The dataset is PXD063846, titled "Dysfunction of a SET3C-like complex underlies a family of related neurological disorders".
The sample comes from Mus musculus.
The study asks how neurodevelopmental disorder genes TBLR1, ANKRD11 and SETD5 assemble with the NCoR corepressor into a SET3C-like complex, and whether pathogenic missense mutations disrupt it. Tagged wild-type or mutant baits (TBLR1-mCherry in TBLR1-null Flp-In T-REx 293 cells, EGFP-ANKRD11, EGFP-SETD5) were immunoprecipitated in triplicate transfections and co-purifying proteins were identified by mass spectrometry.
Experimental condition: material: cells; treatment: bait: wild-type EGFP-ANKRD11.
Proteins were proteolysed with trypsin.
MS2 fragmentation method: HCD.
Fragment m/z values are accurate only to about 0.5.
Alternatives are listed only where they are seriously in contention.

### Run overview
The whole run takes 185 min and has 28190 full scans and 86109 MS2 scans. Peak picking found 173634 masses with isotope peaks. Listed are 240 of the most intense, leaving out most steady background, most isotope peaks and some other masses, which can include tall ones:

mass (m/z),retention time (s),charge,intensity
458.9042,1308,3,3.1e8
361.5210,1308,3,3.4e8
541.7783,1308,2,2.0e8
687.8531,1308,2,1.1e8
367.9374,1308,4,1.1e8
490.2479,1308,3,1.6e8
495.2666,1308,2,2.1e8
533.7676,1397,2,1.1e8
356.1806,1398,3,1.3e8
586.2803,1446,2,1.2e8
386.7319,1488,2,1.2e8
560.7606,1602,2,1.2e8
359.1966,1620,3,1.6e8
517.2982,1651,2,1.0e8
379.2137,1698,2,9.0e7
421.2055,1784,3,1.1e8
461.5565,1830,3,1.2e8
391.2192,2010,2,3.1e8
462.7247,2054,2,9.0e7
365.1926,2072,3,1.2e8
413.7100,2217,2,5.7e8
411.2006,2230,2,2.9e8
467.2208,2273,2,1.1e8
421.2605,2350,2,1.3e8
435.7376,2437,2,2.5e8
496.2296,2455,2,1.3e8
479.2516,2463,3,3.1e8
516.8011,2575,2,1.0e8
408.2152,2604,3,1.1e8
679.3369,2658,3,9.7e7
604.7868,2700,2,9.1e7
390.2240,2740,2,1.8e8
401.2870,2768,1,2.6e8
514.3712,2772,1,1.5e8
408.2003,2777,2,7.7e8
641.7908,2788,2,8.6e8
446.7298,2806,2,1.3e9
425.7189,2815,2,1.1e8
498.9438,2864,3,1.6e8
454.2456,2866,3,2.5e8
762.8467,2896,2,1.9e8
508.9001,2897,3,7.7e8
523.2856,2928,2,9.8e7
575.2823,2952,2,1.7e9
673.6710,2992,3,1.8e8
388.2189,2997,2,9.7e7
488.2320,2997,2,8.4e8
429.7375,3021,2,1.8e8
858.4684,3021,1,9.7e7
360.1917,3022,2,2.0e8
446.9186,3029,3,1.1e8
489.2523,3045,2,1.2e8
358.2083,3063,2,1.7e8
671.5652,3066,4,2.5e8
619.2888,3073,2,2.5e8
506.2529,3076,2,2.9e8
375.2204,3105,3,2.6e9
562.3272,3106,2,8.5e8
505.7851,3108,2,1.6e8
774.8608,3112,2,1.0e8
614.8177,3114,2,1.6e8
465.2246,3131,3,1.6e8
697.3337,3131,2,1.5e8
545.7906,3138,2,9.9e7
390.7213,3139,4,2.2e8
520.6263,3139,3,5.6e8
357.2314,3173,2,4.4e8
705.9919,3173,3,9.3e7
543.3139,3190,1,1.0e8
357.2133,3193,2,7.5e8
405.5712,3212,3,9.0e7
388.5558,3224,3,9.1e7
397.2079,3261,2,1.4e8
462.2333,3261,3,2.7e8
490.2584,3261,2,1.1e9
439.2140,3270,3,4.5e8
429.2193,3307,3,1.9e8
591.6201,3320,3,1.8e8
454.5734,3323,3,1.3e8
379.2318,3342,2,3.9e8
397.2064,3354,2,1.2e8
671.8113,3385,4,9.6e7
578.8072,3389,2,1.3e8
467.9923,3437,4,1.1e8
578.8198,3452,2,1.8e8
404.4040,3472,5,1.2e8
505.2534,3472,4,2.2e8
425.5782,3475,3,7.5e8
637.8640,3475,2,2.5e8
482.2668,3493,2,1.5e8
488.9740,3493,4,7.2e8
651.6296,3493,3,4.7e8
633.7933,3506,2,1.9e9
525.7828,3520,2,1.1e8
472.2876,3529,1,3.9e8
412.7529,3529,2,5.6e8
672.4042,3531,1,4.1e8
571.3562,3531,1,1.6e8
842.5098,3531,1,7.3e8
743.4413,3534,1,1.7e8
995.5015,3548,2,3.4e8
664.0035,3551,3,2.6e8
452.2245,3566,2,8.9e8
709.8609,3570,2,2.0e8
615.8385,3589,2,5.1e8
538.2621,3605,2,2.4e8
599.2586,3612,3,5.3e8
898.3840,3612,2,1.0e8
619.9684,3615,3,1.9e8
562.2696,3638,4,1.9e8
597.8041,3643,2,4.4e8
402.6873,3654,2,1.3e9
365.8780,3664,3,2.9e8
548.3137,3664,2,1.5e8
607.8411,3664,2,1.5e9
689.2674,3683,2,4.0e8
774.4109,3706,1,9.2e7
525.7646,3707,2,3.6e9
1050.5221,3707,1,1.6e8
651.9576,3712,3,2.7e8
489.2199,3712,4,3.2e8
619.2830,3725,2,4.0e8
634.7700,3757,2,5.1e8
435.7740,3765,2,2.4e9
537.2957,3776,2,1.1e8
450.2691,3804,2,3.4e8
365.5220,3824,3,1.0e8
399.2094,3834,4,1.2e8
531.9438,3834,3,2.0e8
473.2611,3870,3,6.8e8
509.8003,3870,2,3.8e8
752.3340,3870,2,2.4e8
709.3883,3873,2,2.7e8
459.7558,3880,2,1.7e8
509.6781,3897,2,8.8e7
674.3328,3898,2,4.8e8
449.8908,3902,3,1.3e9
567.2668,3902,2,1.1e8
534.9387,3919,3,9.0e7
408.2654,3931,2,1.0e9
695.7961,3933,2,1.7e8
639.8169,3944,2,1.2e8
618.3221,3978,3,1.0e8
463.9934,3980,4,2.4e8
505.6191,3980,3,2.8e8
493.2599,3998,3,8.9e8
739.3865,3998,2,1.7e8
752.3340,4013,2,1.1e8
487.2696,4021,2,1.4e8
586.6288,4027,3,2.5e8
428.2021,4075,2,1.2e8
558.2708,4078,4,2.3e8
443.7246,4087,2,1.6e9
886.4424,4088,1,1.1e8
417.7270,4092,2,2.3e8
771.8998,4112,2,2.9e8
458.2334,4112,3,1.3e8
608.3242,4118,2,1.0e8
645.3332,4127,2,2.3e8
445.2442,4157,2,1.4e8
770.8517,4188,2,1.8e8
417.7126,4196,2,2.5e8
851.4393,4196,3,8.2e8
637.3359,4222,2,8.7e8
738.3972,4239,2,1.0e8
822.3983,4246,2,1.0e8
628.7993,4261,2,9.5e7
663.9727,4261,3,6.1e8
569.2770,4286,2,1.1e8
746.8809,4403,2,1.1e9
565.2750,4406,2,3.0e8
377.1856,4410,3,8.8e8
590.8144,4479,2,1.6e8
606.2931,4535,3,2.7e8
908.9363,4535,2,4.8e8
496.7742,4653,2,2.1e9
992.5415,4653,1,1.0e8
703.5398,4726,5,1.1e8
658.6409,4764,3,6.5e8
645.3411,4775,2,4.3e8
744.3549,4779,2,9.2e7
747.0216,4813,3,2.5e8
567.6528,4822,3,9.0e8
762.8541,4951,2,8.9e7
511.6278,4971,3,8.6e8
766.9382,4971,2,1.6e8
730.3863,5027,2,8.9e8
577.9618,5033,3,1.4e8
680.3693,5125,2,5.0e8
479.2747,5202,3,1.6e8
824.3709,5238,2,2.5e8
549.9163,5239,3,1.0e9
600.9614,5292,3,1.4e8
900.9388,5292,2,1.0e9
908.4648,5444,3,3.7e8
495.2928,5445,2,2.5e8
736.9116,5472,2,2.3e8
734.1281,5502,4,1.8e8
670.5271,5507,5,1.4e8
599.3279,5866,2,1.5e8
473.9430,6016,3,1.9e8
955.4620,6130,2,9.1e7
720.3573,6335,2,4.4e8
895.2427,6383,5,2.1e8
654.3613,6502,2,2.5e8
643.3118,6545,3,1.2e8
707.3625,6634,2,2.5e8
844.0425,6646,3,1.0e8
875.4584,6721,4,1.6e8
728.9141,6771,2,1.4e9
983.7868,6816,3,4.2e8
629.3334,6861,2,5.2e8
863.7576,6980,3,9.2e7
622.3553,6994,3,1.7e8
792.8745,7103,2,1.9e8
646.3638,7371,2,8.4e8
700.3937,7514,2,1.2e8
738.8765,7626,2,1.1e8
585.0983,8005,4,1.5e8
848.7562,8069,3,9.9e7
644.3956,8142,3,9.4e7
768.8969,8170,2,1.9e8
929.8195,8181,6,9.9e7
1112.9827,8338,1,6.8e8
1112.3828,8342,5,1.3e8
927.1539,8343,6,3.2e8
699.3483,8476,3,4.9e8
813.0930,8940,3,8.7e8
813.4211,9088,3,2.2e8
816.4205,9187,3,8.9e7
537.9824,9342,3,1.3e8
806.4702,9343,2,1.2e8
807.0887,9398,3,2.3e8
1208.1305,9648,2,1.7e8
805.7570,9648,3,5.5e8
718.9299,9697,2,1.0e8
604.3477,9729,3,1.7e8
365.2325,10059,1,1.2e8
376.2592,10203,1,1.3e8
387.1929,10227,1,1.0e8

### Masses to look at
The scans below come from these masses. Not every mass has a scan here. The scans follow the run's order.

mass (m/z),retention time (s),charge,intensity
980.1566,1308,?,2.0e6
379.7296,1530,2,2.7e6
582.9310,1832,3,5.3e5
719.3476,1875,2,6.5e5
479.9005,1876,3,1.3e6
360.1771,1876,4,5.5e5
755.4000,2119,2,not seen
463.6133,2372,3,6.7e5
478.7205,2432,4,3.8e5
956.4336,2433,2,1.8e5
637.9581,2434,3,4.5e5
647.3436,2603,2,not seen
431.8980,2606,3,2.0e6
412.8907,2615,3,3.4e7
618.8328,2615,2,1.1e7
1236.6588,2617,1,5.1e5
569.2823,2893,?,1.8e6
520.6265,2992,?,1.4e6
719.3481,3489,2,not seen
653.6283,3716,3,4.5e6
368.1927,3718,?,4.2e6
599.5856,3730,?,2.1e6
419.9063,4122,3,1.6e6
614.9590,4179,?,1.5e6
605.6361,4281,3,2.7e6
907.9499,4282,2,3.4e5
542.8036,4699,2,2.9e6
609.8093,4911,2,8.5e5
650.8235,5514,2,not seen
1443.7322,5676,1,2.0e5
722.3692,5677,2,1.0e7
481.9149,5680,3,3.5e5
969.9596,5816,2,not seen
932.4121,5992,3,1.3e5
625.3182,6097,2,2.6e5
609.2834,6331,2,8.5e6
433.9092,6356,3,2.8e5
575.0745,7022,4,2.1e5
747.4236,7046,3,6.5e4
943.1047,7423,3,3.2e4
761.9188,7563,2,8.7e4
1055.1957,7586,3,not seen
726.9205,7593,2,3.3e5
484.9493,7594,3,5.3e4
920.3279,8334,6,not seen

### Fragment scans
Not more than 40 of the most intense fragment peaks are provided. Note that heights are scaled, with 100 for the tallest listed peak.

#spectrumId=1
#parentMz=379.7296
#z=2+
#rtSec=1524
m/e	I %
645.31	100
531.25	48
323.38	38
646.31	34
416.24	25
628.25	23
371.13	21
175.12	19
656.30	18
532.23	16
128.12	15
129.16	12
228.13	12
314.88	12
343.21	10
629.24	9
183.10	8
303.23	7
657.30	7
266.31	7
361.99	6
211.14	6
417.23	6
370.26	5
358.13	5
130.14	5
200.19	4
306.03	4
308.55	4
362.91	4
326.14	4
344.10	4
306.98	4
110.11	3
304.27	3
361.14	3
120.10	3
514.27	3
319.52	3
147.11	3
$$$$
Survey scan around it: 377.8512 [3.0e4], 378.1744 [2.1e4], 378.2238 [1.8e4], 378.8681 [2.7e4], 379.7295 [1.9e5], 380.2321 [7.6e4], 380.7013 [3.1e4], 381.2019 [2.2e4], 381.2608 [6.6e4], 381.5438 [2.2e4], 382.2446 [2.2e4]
Sequence: none found

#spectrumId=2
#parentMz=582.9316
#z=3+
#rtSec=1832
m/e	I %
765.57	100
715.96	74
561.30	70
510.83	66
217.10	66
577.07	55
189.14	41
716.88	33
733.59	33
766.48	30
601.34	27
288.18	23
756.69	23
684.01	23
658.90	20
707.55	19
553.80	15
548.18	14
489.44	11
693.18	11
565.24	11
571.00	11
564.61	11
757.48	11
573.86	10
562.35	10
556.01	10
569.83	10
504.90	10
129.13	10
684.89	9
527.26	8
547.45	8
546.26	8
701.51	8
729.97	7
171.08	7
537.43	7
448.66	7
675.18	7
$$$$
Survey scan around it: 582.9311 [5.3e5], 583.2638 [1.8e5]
Sequence: SEVNDKNHEM[Oxidation]EEIR via the M+1 peak, probability 90%; alternatively M[Oxidation]SYYGSYYGGLGSGIR, probability 5%
Fragment matches for the leading candidate: {"y12^2+": 765.57, "y11^2+": 715.96, "y12^3+": 510.83, "b2": 217.10, "a2": 189.14, "y2": 288.18, "y10^2+": 658.90, "y13^3+": 553.80, "y5": 693.18, "b9^2+ or b5-H2O": 527.26, "y4": 546.26, "b12^2+": 729.97, "y8^2+": 537.43, "y5-H2O": 675.18}

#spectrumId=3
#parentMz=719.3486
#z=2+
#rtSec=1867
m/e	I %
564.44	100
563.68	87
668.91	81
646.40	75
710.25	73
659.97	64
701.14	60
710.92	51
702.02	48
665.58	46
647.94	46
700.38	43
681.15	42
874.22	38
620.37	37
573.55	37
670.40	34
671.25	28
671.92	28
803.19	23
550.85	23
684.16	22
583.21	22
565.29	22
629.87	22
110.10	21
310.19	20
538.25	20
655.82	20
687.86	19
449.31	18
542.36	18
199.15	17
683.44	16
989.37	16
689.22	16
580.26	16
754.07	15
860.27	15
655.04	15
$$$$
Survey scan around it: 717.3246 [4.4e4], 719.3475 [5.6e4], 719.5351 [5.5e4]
Sequence: TPLHDAANNGHYK, probability 99%
Fragment matches: {"y10^2+": 563.68, "y12^2+": 668.91, "b12^2+": 646.40, "precursor-H2O^2+": 710.25, "y8": 874.22, "y11^2+": 620.37, "y7": 803.19, "imm H": 110.10, "y2": 310.19, "b4": 449.31, "b2": 199.15, "y9": 989.37}

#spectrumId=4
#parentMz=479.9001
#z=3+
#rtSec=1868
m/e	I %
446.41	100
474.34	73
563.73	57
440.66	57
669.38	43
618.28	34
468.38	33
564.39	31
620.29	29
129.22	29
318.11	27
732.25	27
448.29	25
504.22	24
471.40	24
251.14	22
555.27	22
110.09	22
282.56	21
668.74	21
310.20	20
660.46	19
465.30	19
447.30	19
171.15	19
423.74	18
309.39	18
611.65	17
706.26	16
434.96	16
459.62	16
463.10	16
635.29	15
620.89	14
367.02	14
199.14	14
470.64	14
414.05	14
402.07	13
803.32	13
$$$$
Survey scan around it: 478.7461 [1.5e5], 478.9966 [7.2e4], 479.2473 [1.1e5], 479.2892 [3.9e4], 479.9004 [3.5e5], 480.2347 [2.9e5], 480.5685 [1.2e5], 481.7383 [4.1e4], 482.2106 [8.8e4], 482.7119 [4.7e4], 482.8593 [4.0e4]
The same neutral mass as scan 3, at another charge and at about the same time. The peaks in common include that scan's b2, y2, y10^2+, y11^2+ and y12^2+.
Sequence: TPLHDAANNGHYK, probability 99%
Fragment matches: {"y12^3+": 446.41, "y10^2+": 563.73, "y5": 618.28, "y11^2+": 620.29, "b6^2+": 318.11, "y6": 732.25, "y4": 504.22, "imm H": 110.09, "b5^2+": 282.56, "y12^2+": 668.74, "y2": 310.20, "a2": 171.15, "b7": 706.26, "b6": 635.29, "y6^2+": 367.02, "b2": 199.14, "y11^3+": 414.05, "y7 or b8-NH3": 803.32}

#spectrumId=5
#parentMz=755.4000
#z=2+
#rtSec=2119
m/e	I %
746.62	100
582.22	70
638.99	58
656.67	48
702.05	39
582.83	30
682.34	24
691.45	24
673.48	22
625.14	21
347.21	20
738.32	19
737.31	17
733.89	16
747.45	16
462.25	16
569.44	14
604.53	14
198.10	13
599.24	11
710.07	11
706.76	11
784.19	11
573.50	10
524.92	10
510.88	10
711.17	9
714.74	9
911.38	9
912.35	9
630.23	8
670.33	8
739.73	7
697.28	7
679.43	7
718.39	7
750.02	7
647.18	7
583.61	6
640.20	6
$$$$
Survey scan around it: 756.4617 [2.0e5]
Sequence: RITAFHNAHDLSK, probability 99%
Fragment matches: {"precursor-H2O^2+": 746.62, "b10^2+ or y5-NH3": 582.22, "b11^2+": 638.99, "b12^2+": 682.34, "y3": 347.21, "y4": 462.25, "y5": 599.24, "y7": 784.19, "b9^2+": 524.92, "b8": 911.38, "y6": 670.33}

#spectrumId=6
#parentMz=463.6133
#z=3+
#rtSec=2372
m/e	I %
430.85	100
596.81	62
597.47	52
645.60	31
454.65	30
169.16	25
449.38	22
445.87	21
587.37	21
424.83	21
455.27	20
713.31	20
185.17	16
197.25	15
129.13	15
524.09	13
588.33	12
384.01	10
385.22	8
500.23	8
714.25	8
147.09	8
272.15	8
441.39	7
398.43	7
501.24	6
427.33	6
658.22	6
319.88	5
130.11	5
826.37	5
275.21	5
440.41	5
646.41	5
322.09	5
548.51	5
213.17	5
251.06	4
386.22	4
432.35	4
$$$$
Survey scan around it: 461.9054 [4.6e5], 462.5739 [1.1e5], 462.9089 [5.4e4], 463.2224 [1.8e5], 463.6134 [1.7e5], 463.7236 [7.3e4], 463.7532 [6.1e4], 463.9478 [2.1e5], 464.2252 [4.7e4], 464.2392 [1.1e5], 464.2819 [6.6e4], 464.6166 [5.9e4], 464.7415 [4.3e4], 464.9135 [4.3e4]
Sequence: VPPVDDKHLLKK, probability 99%
Fragment matches: {"y11^3+": 430.85, "y10^2+": 596.81, "y11^2+": 645.60, "a2": 169.16, "b2 or b4^2+": 197.25, "y1-H2O": 129.13, "y6^2+": 384.01, "y1": 147.09, "y7^2+": 441.39, "y10^3+": 398.43, "y5^2+": 319.88, "y2": 275.21, "y9^2+": 548.51, "y7-H2O^2+": 432.35}

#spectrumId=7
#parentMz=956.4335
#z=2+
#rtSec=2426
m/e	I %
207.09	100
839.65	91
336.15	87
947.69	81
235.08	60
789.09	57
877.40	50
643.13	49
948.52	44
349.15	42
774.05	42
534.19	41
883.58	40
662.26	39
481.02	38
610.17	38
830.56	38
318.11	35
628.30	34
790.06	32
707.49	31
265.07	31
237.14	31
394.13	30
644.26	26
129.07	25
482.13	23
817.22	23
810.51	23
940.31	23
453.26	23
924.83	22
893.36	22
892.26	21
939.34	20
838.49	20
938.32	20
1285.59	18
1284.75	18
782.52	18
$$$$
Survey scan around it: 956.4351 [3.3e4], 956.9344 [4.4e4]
Sequence: SFTYEYEDSKQK[Carbamidomethyl]SDK, probability 90%
Fragment matches: {"a2": 207.09, "y13^2+": 839.65, "b3": 336.15, "precursor-H2O^2+": 947.69, "b2": 235.08, "y12^2+": 789.09, "y7": 877.40, "y3": 349.15, "y4": 534.19, "b14^2+": 883.58, "y5": 662.26, "b5-H2O": 610.17, "b3-H2O": 318.11, "b5": 628.30, "y11^2+": 707.49, "y1-H2O": 129.07, "a7": 892.26, "y10 13C": 1285.59, "y10": 1284.75, "b12^2+": 782.52}

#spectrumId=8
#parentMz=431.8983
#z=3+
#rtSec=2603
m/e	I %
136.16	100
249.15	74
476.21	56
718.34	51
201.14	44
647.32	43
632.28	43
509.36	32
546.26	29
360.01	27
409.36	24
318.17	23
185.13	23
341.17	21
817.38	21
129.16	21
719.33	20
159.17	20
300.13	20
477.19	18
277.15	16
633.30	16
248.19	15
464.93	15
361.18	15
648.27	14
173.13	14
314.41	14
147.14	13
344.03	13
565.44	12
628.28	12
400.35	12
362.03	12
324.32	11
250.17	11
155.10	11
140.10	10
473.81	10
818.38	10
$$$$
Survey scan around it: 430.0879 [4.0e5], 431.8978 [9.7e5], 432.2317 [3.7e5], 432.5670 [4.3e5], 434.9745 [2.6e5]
Sequence: YLAEVATGEK[Carbamidomethyl]R, probability 65%; alternatively YLAEVATGE[Carbamidomethyl]KR, probability 5%; alternatively other, probability 30%
Fragment matches for the leading candidate: {"imm Y": 136.16, "a2": 249.15, "y6": 718.34, "y5 or b6": 647.32, "y9^2+": 509.36, "y4": 546.26, "y7^2+": 409.36, "y7": 817.38, "y6 13C": 719.33, "b2": 277.15, "y7-H2O^2+": 400.35, "y5^2+ or b6^2+": 324.32, "y8^2+": 473.81, "y7 13C": 818.38}

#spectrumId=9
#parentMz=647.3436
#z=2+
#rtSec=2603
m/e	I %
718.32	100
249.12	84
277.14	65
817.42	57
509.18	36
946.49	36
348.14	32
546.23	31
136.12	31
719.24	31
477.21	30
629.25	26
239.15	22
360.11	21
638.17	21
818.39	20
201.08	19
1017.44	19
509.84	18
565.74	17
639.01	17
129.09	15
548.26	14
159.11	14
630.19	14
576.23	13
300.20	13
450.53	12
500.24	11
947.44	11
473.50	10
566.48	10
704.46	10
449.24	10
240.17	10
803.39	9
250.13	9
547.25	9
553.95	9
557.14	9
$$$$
Sequence: YLAEVATGEK[Carbamidomethyl]R, probability 70%; alternatively other, probability 30%
Fragment matches: {"y6": 718.32, "a2": 249.12, "b2": 277.14, "y7": 817.42, "y9^2+": 509.18, "y8": 946.49, "b3": 348.14, "y4": 546.23, "y6 13C": 719.24, "b4": 477.21, "b6-H2O or y5-H2O": 629.25, "y2": 360.11, "precursor-H2O^2+": 638.17, "y7 13C": 818.39, "y9": 1017.44, "y10^2+": 565.74, "a5": 548.26, "b5": 576.23, "y9-H2O^2+": 500.24, "y8 13C": 947.44, "a4": 449.24, "y4 13C": 547.25}

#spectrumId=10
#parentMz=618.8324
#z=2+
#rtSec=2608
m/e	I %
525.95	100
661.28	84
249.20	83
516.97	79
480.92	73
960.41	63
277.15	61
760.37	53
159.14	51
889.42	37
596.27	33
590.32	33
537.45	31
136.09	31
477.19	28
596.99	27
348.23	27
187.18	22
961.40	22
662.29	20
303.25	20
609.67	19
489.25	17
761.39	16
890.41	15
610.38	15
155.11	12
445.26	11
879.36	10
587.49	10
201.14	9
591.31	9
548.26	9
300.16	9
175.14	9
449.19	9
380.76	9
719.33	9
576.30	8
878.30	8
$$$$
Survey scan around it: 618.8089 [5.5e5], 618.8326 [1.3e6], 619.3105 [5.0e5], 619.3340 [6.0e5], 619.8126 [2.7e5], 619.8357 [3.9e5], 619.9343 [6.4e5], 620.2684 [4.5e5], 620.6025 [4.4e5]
Sequence: YLAEVATGEKR, probability 99%
Fragment matches: {"y6": 661.28, "a2": 249.20, "y9^2+": 480.92, "y9": 960.41, "b2": 277.15, "y7": 760.37, "y8": 889.42, "y5": 590.32, "y10^2+": 537.45, "b4": 477.19, "b3": 348.23, "y9 13C": 961.40, "y6 13C": 662.29, "y2": 303.25, "precursor-H2O^2+": 609.67, "y4": 489.25, "y7 13C": 761.39, "y8 13C": 890.41, "y8^2+": 445.26, "y5 13C": 591.31, "a5": 548.26, "y1": 175.14, "a4": 449.19, "y7^2+": 380.76, "b5": 576.30}

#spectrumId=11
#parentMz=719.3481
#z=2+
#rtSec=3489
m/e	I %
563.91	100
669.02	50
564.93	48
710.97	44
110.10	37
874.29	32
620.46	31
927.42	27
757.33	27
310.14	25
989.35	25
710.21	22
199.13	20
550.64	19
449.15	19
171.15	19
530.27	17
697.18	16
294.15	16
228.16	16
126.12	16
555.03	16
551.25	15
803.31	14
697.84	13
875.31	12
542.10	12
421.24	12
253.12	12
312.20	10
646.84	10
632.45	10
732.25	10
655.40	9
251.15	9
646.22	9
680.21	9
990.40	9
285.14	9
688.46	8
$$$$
Same precursor as scan 3, but 27 min later. Recurring here: that scan's b12^2+, y2, y7, y8, y9, y10^2+, y11^2+ and y12^2+.
Sequence: TPLHDAANNGHYK, probability 99%
Fragment matches: {"y10^2+": 563.91, "y12^2+": 669.02, "imm H": 110.10, "y8": 874.29, "y11^2+": 620.46, "y2": 310.14, "y9": 989.35, "precursor-H2O^2+": 710.21, "b2": 199.13, "b4": 449.15, "a2": 171.15, "b3-H2O": 294.15, "y7": 803.31, "y8 13C": 875.31, "a4": 421.24, "b3": 312.20, "y6": 732.25, "b12^2+": 646.22, "y9 13C": 990.40}

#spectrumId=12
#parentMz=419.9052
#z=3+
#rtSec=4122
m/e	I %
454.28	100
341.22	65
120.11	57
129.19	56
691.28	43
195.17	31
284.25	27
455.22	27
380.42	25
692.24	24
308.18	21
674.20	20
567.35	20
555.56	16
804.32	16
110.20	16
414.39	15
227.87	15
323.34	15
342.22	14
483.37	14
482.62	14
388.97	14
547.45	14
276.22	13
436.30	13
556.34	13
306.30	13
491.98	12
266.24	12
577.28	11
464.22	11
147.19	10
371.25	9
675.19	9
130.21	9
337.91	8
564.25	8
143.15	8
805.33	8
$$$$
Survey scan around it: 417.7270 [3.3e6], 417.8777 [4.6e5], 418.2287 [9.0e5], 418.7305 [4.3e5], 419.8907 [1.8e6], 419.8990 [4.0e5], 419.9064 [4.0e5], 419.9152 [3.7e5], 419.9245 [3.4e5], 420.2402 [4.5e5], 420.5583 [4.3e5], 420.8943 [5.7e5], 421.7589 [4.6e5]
Sequence: not identified

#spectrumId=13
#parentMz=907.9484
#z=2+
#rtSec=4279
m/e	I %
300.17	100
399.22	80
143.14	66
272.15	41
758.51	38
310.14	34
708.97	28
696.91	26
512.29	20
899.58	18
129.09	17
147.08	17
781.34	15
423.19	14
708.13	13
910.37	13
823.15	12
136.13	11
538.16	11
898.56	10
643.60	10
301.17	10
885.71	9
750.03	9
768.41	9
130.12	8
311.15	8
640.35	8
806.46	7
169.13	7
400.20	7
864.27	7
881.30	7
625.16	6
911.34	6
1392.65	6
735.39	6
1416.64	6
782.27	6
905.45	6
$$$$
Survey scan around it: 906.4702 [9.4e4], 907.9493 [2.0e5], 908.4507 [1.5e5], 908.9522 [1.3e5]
Sequence: [Carbamidomethyl]-IEVLQQHENEDIYK, probability 85%; alternatively other, probability 15%
Fragment matches: {"b2": 300.17, "b3": 399.22, "a1": 143.14, "a2": 272.15, "y12^2+": 758.51, "y2": 310.14, "y11^2+": 708.97, "b11^2+": 696.91, "b4": 512.29, "y1-H2O": 129.09, "y1": 147.08, "y6": 781.34, "y3": 423.19, "y7": 910.37, "y13^2+": 823.15, "imm Y": 136.13, "y4": 538.16, "b6": 768.41, "b5": 640.35, "b3 13C": 400.20, "y7 13C": 911.34, "b11": 1392.65, "y11": 1416.64, "y6 13C": 782.27, "b7": 905.45}

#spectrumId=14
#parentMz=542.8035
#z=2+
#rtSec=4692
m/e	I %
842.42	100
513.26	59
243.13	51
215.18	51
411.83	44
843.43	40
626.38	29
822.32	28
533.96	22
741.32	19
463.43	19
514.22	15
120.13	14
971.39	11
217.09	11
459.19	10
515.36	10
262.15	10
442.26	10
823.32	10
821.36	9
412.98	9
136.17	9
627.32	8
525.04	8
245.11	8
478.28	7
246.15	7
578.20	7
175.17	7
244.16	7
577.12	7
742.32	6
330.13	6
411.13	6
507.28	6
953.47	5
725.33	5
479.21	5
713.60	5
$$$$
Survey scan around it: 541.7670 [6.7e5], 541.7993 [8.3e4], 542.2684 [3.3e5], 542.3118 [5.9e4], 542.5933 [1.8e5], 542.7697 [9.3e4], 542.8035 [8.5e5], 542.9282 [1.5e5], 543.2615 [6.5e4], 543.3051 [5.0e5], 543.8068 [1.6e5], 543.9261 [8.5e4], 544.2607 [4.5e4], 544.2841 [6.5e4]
Sequence: IETDLPQIR, probability 95%
Fragment matches: {"y7": 842.42, "y4": 513.26, "b2": 243.13, "a2": 215.18, "y7 13C": 843.43, "y5": 626.38, "precursor-H2O^2+": 533.96, "y6": 741.32, "y4 13C": 514.22, "y8": 971.39, "b4": 459.19, "y5 13C": 627.32, "y1": 175.17, "y6 13C": 742.32, "y8-H2O": 953.47}

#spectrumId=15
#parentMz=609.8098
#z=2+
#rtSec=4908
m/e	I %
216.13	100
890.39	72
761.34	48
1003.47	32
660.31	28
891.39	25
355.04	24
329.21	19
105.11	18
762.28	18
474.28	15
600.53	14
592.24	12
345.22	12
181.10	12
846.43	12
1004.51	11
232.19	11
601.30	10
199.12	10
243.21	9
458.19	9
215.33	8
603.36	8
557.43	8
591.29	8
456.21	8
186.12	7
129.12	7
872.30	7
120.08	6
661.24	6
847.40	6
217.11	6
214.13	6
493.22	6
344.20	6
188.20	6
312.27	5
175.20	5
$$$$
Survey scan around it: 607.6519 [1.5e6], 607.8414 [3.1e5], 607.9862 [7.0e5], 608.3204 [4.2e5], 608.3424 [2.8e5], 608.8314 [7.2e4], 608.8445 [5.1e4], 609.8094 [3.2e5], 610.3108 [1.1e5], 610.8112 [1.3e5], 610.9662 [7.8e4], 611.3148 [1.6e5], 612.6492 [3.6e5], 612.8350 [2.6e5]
Sequence: SQIETWELGR, probability 99%
Fragment matches: {"b2": 216.13, "y7": 890.39, "y6": 761.34, "y8": 1003.47, "y5": 660.31, "y7 13C": 891.39, "b3": 329.21, "y6 13C": 762.28, "y4": 474.28, "y3": 345.22, "a7": 846.43, "y8 13C": 1004.51, "y2": 232.19, "b2-NH3": 199.12, "b4": 458.19, "y9-H2O^2+": 557.43, "y4-H2O": 456.21, "y7-H2O": 872.30, "y5 13C": 661.24, "y2-H2O": 214.13, "y8-H2O^2+": 493.22, "a2": 188.20, "b3-NH3": 312.27, "y1": 175.20}

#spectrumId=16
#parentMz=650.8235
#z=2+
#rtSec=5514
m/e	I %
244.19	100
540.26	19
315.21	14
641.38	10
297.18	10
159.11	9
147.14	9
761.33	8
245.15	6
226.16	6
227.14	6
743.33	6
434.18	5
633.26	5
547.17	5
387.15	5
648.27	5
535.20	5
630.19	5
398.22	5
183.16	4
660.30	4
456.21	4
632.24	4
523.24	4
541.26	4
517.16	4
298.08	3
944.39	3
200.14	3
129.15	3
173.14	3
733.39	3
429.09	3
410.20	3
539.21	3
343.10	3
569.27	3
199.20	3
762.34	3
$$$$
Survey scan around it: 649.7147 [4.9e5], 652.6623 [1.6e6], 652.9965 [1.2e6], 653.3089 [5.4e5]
Sequence: ILC[Carbamidomethyl]C[Carbamidomethyl]ITPQAPQ, probability 99%
Fragment matches: {"y2": 244.19, "y5": 540.26, "y3": 315.21, "y6": 641.38, "y3-H2O": 297.18, "y1": 147.14, "b6": 761.33, "y2-H2O": 226.16, "b6-H2O": 743.33, "b4": 547.17, "b3": 387.15, "b5": 660.30, "y5-NH3": 523.24, "y5 13C": 541.26, "a6": 733.39, "a2": 199.20, "b6 13C": 762.34}

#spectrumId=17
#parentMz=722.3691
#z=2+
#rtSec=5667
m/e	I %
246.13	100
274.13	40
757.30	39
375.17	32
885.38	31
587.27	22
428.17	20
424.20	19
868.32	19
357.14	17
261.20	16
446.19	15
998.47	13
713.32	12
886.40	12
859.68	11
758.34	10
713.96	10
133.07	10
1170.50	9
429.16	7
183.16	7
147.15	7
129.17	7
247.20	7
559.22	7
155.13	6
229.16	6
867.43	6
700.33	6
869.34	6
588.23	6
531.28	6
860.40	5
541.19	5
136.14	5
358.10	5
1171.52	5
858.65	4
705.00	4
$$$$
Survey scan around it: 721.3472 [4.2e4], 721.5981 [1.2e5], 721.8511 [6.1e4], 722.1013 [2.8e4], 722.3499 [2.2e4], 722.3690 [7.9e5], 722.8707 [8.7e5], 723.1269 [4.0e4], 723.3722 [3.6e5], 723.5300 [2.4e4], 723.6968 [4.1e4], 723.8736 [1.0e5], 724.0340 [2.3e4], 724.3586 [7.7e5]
Sequence: C[Carbamidomethyl]LTALQGLYYNK, probability 99%
Fragment matches: {"a2": 246.13, "b2": 274.13, "y6": 757.30, "b3": 375.17, "y7": 885.38, "y4": 587.27, "b4-H2O": 428.17, "y3": 424.20, "y7-NH3": 868.32, "b3-H2O": 357.14, "y2": 261.20, "b4": 446.19, "y8": 998.47, "precursor-H2O^2+": 713.32, "y7 13C": 886.40, "y6 13C": 758.34, "a1": 133.07, "y10": 1170.50, "y1": 147.15, "y1-H2O": 129.17, "b5": 559.22, "y7-H2O": 867.43, "y5": 700.33, "y7-NH3 13C": 869.34, "y4 13C": 588.23, "a5": 531.28, "b5-H2O": 541.19, "imm Y": 136.14, "y10 13C": 1171.52}

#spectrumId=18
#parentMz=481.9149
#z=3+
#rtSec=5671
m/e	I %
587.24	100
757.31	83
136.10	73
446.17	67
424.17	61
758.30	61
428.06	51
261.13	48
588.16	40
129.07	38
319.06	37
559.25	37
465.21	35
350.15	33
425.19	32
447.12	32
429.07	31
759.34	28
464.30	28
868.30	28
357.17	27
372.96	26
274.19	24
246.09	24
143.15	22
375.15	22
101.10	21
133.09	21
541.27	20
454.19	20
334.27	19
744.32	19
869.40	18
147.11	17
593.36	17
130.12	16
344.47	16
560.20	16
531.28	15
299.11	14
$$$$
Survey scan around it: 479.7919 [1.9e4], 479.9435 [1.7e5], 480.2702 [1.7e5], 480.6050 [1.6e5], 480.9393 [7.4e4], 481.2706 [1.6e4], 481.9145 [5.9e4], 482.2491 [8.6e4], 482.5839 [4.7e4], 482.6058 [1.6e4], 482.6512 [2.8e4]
Same neutral mass as scan 17, at another charge and at about the same time. Shared peaks include that scan's b3, b4, b5, y1, y2, y3, y4 and y6.
Sequence: C[Carbamidomethyl]LTALQGLYYNK, probability 99%
Fragment matches: {"y4": 587.24, "y6": 757.31, "imm Y": 136.10, "b4": 446.17, "y3": 424.17, "y2": 261.13, "y4 13C": 588.16, "y1-H2O": 129.07, "b5": 559.25, "b3-H2O": 357.17, "b7^2+": 372.96, "b2": 274.19, "a2": 246.09, "b3": 375.15, "a1": 133.09, "b5-H2O": 541.27, "b7": 744.32, "y1": 147.11, "b6^2+": 344.47, "b5 13C": 560.20, "a5": 531.28}

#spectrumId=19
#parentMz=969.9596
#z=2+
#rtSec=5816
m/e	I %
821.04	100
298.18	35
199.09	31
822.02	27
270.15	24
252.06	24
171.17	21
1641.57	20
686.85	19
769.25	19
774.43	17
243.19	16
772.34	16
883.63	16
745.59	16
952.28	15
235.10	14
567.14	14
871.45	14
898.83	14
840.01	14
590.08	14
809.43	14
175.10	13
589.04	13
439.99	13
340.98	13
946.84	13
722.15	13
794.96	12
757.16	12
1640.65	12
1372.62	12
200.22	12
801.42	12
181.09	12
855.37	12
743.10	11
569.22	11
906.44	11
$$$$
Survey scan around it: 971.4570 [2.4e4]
Sequence: no reliable match

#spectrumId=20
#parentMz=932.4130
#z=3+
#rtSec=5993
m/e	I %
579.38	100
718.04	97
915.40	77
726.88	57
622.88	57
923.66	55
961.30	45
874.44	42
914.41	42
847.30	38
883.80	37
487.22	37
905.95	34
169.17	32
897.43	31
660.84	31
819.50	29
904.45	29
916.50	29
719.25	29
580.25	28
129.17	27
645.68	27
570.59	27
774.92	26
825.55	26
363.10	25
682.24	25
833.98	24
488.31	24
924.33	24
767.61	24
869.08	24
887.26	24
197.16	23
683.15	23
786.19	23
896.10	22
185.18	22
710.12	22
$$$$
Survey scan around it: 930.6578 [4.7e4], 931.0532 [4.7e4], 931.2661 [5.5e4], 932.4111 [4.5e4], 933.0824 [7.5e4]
Sequence: DSGQWHYFDDNSVSPVNENQIESK, probability 90%
Fragment matches: {"y10^2+": 579.38, "b12^2+": 726.88, "y11^2+": 622.88, "y8": 961.30, "b7": 874.44, "y7": 847.30, "y3": 363.10}

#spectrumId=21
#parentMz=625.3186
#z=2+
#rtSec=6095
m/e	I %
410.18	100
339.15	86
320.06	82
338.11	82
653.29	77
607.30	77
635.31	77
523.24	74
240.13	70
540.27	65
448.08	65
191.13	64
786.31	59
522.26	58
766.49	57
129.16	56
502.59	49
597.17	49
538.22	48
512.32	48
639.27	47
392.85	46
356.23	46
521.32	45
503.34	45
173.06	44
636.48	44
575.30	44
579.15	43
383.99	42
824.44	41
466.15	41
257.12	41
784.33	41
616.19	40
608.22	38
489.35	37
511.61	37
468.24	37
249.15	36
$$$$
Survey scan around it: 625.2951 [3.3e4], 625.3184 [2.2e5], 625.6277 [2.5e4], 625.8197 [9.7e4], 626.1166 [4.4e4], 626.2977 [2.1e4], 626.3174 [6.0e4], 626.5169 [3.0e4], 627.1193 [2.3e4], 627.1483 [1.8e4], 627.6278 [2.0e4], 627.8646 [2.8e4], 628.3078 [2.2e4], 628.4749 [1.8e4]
Sequence: QQVALLMQM[Oxidation]TA, probability 99%
Fragment matches: {"b4-NH3": 410.18, "b3-NH3": 339.15, "y3": 338.11, "b6": 653.29, "b5": 540.27, "y2": 191.13, "y5": 597.17, "b3": 356.23, "y4": 466.15, "b2": 257.12, "b7": 784.33, "precursor-H2O^2+": 616.19}

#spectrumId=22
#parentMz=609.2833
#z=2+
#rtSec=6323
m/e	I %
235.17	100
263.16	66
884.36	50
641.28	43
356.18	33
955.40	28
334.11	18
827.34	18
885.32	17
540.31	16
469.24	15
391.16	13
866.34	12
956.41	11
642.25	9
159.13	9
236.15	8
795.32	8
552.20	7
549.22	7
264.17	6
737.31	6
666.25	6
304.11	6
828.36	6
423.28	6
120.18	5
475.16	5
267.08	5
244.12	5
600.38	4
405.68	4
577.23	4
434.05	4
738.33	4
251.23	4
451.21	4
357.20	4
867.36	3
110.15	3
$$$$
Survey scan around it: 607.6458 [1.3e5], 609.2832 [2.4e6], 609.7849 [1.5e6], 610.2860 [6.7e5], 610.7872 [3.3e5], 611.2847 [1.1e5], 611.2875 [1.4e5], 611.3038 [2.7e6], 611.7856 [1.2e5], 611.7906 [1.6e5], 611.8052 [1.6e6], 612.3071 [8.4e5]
Sequence: DFAGWTALHEA, probability 99%
Fragment matches: {"a2": 235.17, "b2": 263.16, "y8": 884.36, "y6": 641.28, "y3": 356.18, "y9": 955.40, "b3": 334.11, "y7": 827.34, "y8 13C": 885.32, "y5": 540.31, "y4": 469.24, "b4": 391.16, "y8-H2O": 866.34, "y9 13C": 956.41, "y6 13C": 642.25, "imm W": 159.13, "a5": 549.22, "y7 13C": 828.36, "imm F": 120.18, "precursor-H2O^2+": 600.38, "b5": 577.23, "y4-H2O": 451.21, "y3 13C": 357.20, "y8-H2O 13C": 867.36, "imm H": 110.15}

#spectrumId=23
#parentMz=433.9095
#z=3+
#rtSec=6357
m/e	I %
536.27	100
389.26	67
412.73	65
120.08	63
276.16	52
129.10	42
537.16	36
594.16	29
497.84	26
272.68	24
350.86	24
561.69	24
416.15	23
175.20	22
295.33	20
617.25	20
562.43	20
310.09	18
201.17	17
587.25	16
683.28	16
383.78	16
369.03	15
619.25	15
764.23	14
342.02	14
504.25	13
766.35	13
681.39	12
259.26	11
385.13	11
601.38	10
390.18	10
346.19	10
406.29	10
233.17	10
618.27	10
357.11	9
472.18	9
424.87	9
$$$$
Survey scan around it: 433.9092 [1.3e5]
Sequence: LKDIFM[Oxidation]FITR, probability 99%
Fragment matches: {"y4": 536.27, "y3": 389.26, "imm F": 120.08, "y2": 276.16, "y4 13C": 537.16, "y6^2+": 416.15, "y1": 175.20, "b5": 617.25, "y5": 683.28, "y5^2+": 342.02, "y3 13C": 390.18, "b5 13C": 618.27, "b3": 357.11, "y7^2+": 472.18}

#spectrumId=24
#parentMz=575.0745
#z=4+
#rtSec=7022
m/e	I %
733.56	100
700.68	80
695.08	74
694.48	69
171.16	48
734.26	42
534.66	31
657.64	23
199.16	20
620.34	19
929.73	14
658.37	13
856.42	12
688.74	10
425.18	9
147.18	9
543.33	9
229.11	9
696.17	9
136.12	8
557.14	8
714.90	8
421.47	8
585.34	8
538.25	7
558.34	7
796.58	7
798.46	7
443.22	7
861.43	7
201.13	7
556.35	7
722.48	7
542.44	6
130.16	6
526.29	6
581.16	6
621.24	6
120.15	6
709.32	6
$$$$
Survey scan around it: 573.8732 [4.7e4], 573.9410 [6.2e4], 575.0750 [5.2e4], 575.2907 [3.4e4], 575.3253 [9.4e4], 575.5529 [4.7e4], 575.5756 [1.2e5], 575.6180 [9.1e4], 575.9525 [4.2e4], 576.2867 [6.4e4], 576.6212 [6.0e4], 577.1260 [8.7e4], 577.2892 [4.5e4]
Sequence: VVQLHEYSEELEK[Carbamidomethyl]LGILIK, probability 60%; alternatively other, probability 40%
Fragment matches: {"y18^3+": 733.56, "y17^3+": 700.68, "a2": 171.16, "b9-H2O^2+ or b9-NH3^2+": 534.66, "b2": 199.16, "y15^3+": 620.34, "y15^2+": 929.73, "y1": 147.18, "y5 or b9^2+": 543.33, "imm Y": 136.12, "y12^2+": 714.90, "y7^2+": 421.47, "y13^2+": 796.58, "y9^2+": 542.44, "y1-NH3": 130.16, "y5-NH3": 526.29}

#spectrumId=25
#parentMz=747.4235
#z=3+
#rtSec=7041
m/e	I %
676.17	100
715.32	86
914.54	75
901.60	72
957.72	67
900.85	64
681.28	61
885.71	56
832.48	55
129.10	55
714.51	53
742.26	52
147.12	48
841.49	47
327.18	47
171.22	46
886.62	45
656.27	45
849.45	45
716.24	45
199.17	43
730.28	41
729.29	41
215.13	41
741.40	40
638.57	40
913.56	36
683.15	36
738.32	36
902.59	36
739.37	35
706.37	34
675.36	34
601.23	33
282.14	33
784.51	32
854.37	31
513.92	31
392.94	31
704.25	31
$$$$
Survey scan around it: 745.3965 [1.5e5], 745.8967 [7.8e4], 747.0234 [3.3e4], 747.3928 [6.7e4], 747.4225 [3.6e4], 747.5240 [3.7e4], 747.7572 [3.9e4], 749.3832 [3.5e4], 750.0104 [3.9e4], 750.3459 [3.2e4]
Sequence: VVQLHEYSEELEKLGILIK, probability 99%
Fragment matches: {"y16^2+": 957.72, "y15^2+": 900.85, "y14^2+": 832.48, "y1-H2O": 129.10, "y18^3+": 714.51, "y1": 147.12, "b3": 327.18, "a2": 171.22, "y6": 656.27, "b14^2+": 849.45, "b2": 199.17, "b12^2+": 729.29, "precursor-H2O^3+": 741.40, "y8": 913.56, "b6": 706.37, "y15^3+": 601.23, "y7": 784.51, "y9^2+": 513.92}

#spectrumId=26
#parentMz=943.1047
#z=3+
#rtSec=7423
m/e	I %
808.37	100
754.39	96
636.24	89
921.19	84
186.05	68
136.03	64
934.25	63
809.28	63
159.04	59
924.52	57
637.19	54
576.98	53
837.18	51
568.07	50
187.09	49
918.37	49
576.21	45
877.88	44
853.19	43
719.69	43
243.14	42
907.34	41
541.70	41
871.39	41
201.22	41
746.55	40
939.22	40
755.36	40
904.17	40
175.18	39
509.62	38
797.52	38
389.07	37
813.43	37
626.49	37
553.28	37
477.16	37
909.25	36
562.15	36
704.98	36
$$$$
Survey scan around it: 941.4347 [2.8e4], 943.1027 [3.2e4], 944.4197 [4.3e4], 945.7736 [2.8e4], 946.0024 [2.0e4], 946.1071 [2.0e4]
Sequence: unassigned

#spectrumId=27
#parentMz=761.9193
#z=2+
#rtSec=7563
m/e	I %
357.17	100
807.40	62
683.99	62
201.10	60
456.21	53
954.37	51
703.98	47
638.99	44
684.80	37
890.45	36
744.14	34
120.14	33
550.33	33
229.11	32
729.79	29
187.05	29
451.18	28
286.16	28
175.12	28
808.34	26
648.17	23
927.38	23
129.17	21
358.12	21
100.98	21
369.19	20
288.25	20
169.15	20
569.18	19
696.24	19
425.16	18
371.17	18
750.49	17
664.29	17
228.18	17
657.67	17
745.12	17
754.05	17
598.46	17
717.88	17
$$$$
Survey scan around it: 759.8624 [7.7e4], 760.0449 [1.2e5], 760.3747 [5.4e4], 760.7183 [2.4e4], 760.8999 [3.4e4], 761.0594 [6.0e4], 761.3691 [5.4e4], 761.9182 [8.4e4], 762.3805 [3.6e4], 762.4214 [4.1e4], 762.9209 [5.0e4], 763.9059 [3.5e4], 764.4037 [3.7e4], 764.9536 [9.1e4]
Sequence: DIQVLM[Oxidation]GSLVYLR, probability 99%
Fragment matches: {"b3": 357.17, "y7": 807.40, "a2": 201.10, "b4": 456.21, "y8": 954.37, "y4": 550.33, "b2": 229.11, "y3": 451.18, "y1": 175.12, "y7 13C": 808.34, "y11^2+": 648.17, "b3 13C": 358.12, "y2": 288.25, "b5": 569.18, "y6": 750.49}

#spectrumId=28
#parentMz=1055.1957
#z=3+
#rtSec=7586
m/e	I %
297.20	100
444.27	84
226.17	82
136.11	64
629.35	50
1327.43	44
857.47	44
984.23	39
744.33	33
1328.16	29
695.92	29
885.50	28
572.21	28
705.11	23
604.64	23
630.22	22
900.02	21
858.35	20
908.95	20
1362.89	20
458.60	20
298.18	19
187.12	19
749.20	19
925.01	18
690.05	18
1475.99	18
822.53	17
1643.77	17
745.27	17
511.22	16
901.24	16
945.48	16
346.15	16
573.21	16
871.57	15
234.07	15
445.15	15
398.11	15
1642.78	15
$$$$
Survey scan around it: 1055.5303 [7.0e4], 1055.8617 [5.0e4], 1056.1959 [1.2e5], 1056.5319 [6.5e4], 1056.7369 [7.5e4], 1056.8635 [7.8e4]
Sequence: ITPQAPQC[Carbamidomethyl]YAEYVTYTGSYLLDGKPLSK, probability 90%
Fragment matches: {"y4": 444.27, "imm Y": 136.11, "y6": 629.35, "y23^2+": 1327.43, "y8": 857.47, "y26^3+": 984.23, "y7": 744.33, "y5": 572.21, "y6 13C": 630.22, "y8 13C": 858.35, "y24^3+": 908.95, "y24^2+": 1362.89, "a2": 187.12, "y13^2+": 690.05, "y15 13C": 1643.77, "y7 13C": 745.27, "b5": 511.22, "y16^2+": 871.57, "y2": 234.07, "y4 13C": 445.15, "y15": 1642.78}

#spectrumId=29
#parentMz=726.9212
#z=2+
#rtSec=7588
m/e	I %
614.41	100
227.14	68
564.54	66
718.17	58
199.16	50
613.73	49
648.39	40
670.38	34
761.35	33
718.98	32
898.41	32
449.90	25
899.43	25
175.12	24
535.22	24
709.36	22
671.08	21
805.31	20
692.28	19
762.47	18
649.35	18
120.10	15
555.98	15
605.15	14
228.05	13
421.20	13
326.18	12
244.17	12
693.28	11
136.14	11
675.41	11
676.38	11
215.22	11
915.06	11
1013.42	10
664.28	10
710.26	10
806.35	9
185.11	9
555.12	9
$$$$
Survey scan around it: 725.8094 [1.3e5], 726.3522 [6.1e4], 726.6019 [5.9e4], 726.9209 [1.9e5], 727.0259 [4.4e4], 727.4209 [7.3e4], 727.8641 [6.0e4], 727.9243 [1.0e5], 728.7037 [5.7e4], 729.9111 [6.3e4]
Sequence: LLVNDHLLNFVR, probability 99%
Fragment matches: {"b2": 227.14, "y9^2+": 564.54, "precursor-H2O^2+": 718.17, "a2": 199.16, "y10^2+": 613.73, "y5": 648.39, "y11^2+": 670.38, "y6": 761.35, "y7": 898.41, "y7^2+": 449.90, "y1": 175.12, "y4": 535.22, "b7": 805.31, "b6": 692.28, "y6 13C": 762.47, "y5 13C": 649.35, "imm F": 120.10, "y3": 421.20, "b3": 326.18, "y8": 1013.42, "a6": 664.28, "b7 13C": 806.35, "b5": 555.12}

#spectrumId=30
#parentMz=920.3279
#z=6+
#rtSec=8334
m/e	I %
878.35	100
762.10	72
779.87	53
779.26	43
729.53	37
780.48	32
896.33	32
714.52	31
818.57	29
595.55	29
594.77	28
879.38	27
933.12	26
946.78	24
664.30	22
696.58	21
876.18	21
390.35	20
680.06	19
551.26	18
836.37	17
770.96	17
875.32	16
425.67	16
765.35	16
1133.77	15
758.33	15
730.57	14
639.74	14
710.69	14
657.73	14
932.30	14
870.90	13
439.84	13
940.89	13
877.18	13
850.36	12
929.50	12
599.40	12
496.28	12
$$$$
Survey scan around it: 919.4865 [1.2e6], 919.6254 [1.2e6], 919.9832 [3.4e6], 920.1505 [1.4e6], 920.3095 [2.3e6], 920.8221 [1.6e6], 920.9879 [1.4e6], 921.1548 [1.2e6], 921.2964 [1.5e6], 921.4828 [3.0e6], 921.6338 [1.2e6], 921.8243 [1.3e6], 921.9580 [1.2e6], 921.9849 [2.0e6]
Sequence: none found

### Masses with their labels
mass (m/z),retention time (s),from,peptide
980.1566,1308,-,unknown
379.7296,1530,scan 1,unknown
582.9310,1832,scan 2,SEVNDKNHEM[Oxidation]EEIR via the M+1 peak
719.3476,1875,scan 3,TPLHDAANNGHYK
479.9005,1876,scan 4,TPLHDAANNGHYK
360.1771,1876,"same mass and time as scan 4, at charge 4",TPLHDAANNGHYK
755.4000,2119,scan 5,RITAFHNAHDLSK
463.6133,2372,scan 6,VPPVDDKHLLKK
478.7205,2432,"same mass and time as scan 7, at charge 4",SFTYEYEDSKQK[Carbamidomethyl]SDK
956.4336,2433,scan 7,SFTYEYEDSKQK[Carbamidomethyl]SDK
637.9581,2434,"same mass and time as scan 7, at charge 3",SFTYEYEDSKQK[Carbamidomethyl]SDK
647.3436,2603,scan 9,YLAEVATGEK[Carbamidomethyl]R (uncertain)
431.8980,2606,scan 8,YLAEVATGEK[Carbamidomethyl]R (uncertain)
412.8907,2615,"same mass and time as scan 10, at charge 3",YLAEVATGEKR
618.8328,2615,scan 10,YLAEVATGEKR
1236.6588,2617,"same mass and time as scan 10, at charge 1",YLAEVATGEKR
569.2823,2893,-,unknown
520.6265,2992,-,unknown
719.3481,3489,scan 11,TPLHDAANNGHYK
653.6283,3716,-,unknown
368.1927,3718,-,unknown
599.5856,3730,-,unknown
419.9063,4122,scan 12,unknown
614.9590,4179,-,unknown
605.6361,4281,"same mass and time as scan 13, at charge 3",[Carbamidomethyl]-IEVLQQHENEDIYK
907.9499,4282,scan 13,[Carbamidomethyl]-IEVLQQHENEDIYK
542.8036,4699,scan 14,IETDLPQIR
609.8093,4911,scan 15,SQIETWELGR
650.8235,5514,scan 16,ILC[Carbamidomethyl]C[Carbamidomethyl]ITPQAPQ
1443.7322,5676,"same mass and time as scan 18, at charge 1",C[Carbamidomethyl]LTALQGLYYNK
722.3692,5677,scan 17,C[Carbamidomethyl]LTALQGLYYNK
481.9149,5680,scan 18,C[Carbamidomethyl]LTALQGLYYNK
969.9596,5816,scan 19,unknown
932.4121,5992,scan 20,DSGQWHYFDDNSVSPVNENQIESK
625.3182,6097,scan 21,QQVALLMQM[Oxidation]TA
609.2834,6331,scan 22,DFAGWTALHEA
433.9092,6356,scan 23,LKDIFM[Oxidation]FITR
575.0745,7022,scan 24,VVQLHEYSEELEK[Carbamidomethyl]LGILIK (uncertain)
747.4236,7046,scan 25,VVQLHEYSEELEKLGILIK
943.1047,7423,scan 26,unknown
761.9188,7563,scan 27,DIQVLM[Oxidation]GSLVYLR
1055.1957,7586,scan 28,ITPQAPQC[Carbamidomethyl]YAEYVTYTGSYLLDGKPLSK
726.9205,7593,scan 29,LLVNDHLLNFVR
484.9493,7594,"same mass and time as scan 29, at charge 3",LLVNDHLLNFVR
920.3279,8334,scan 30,unknown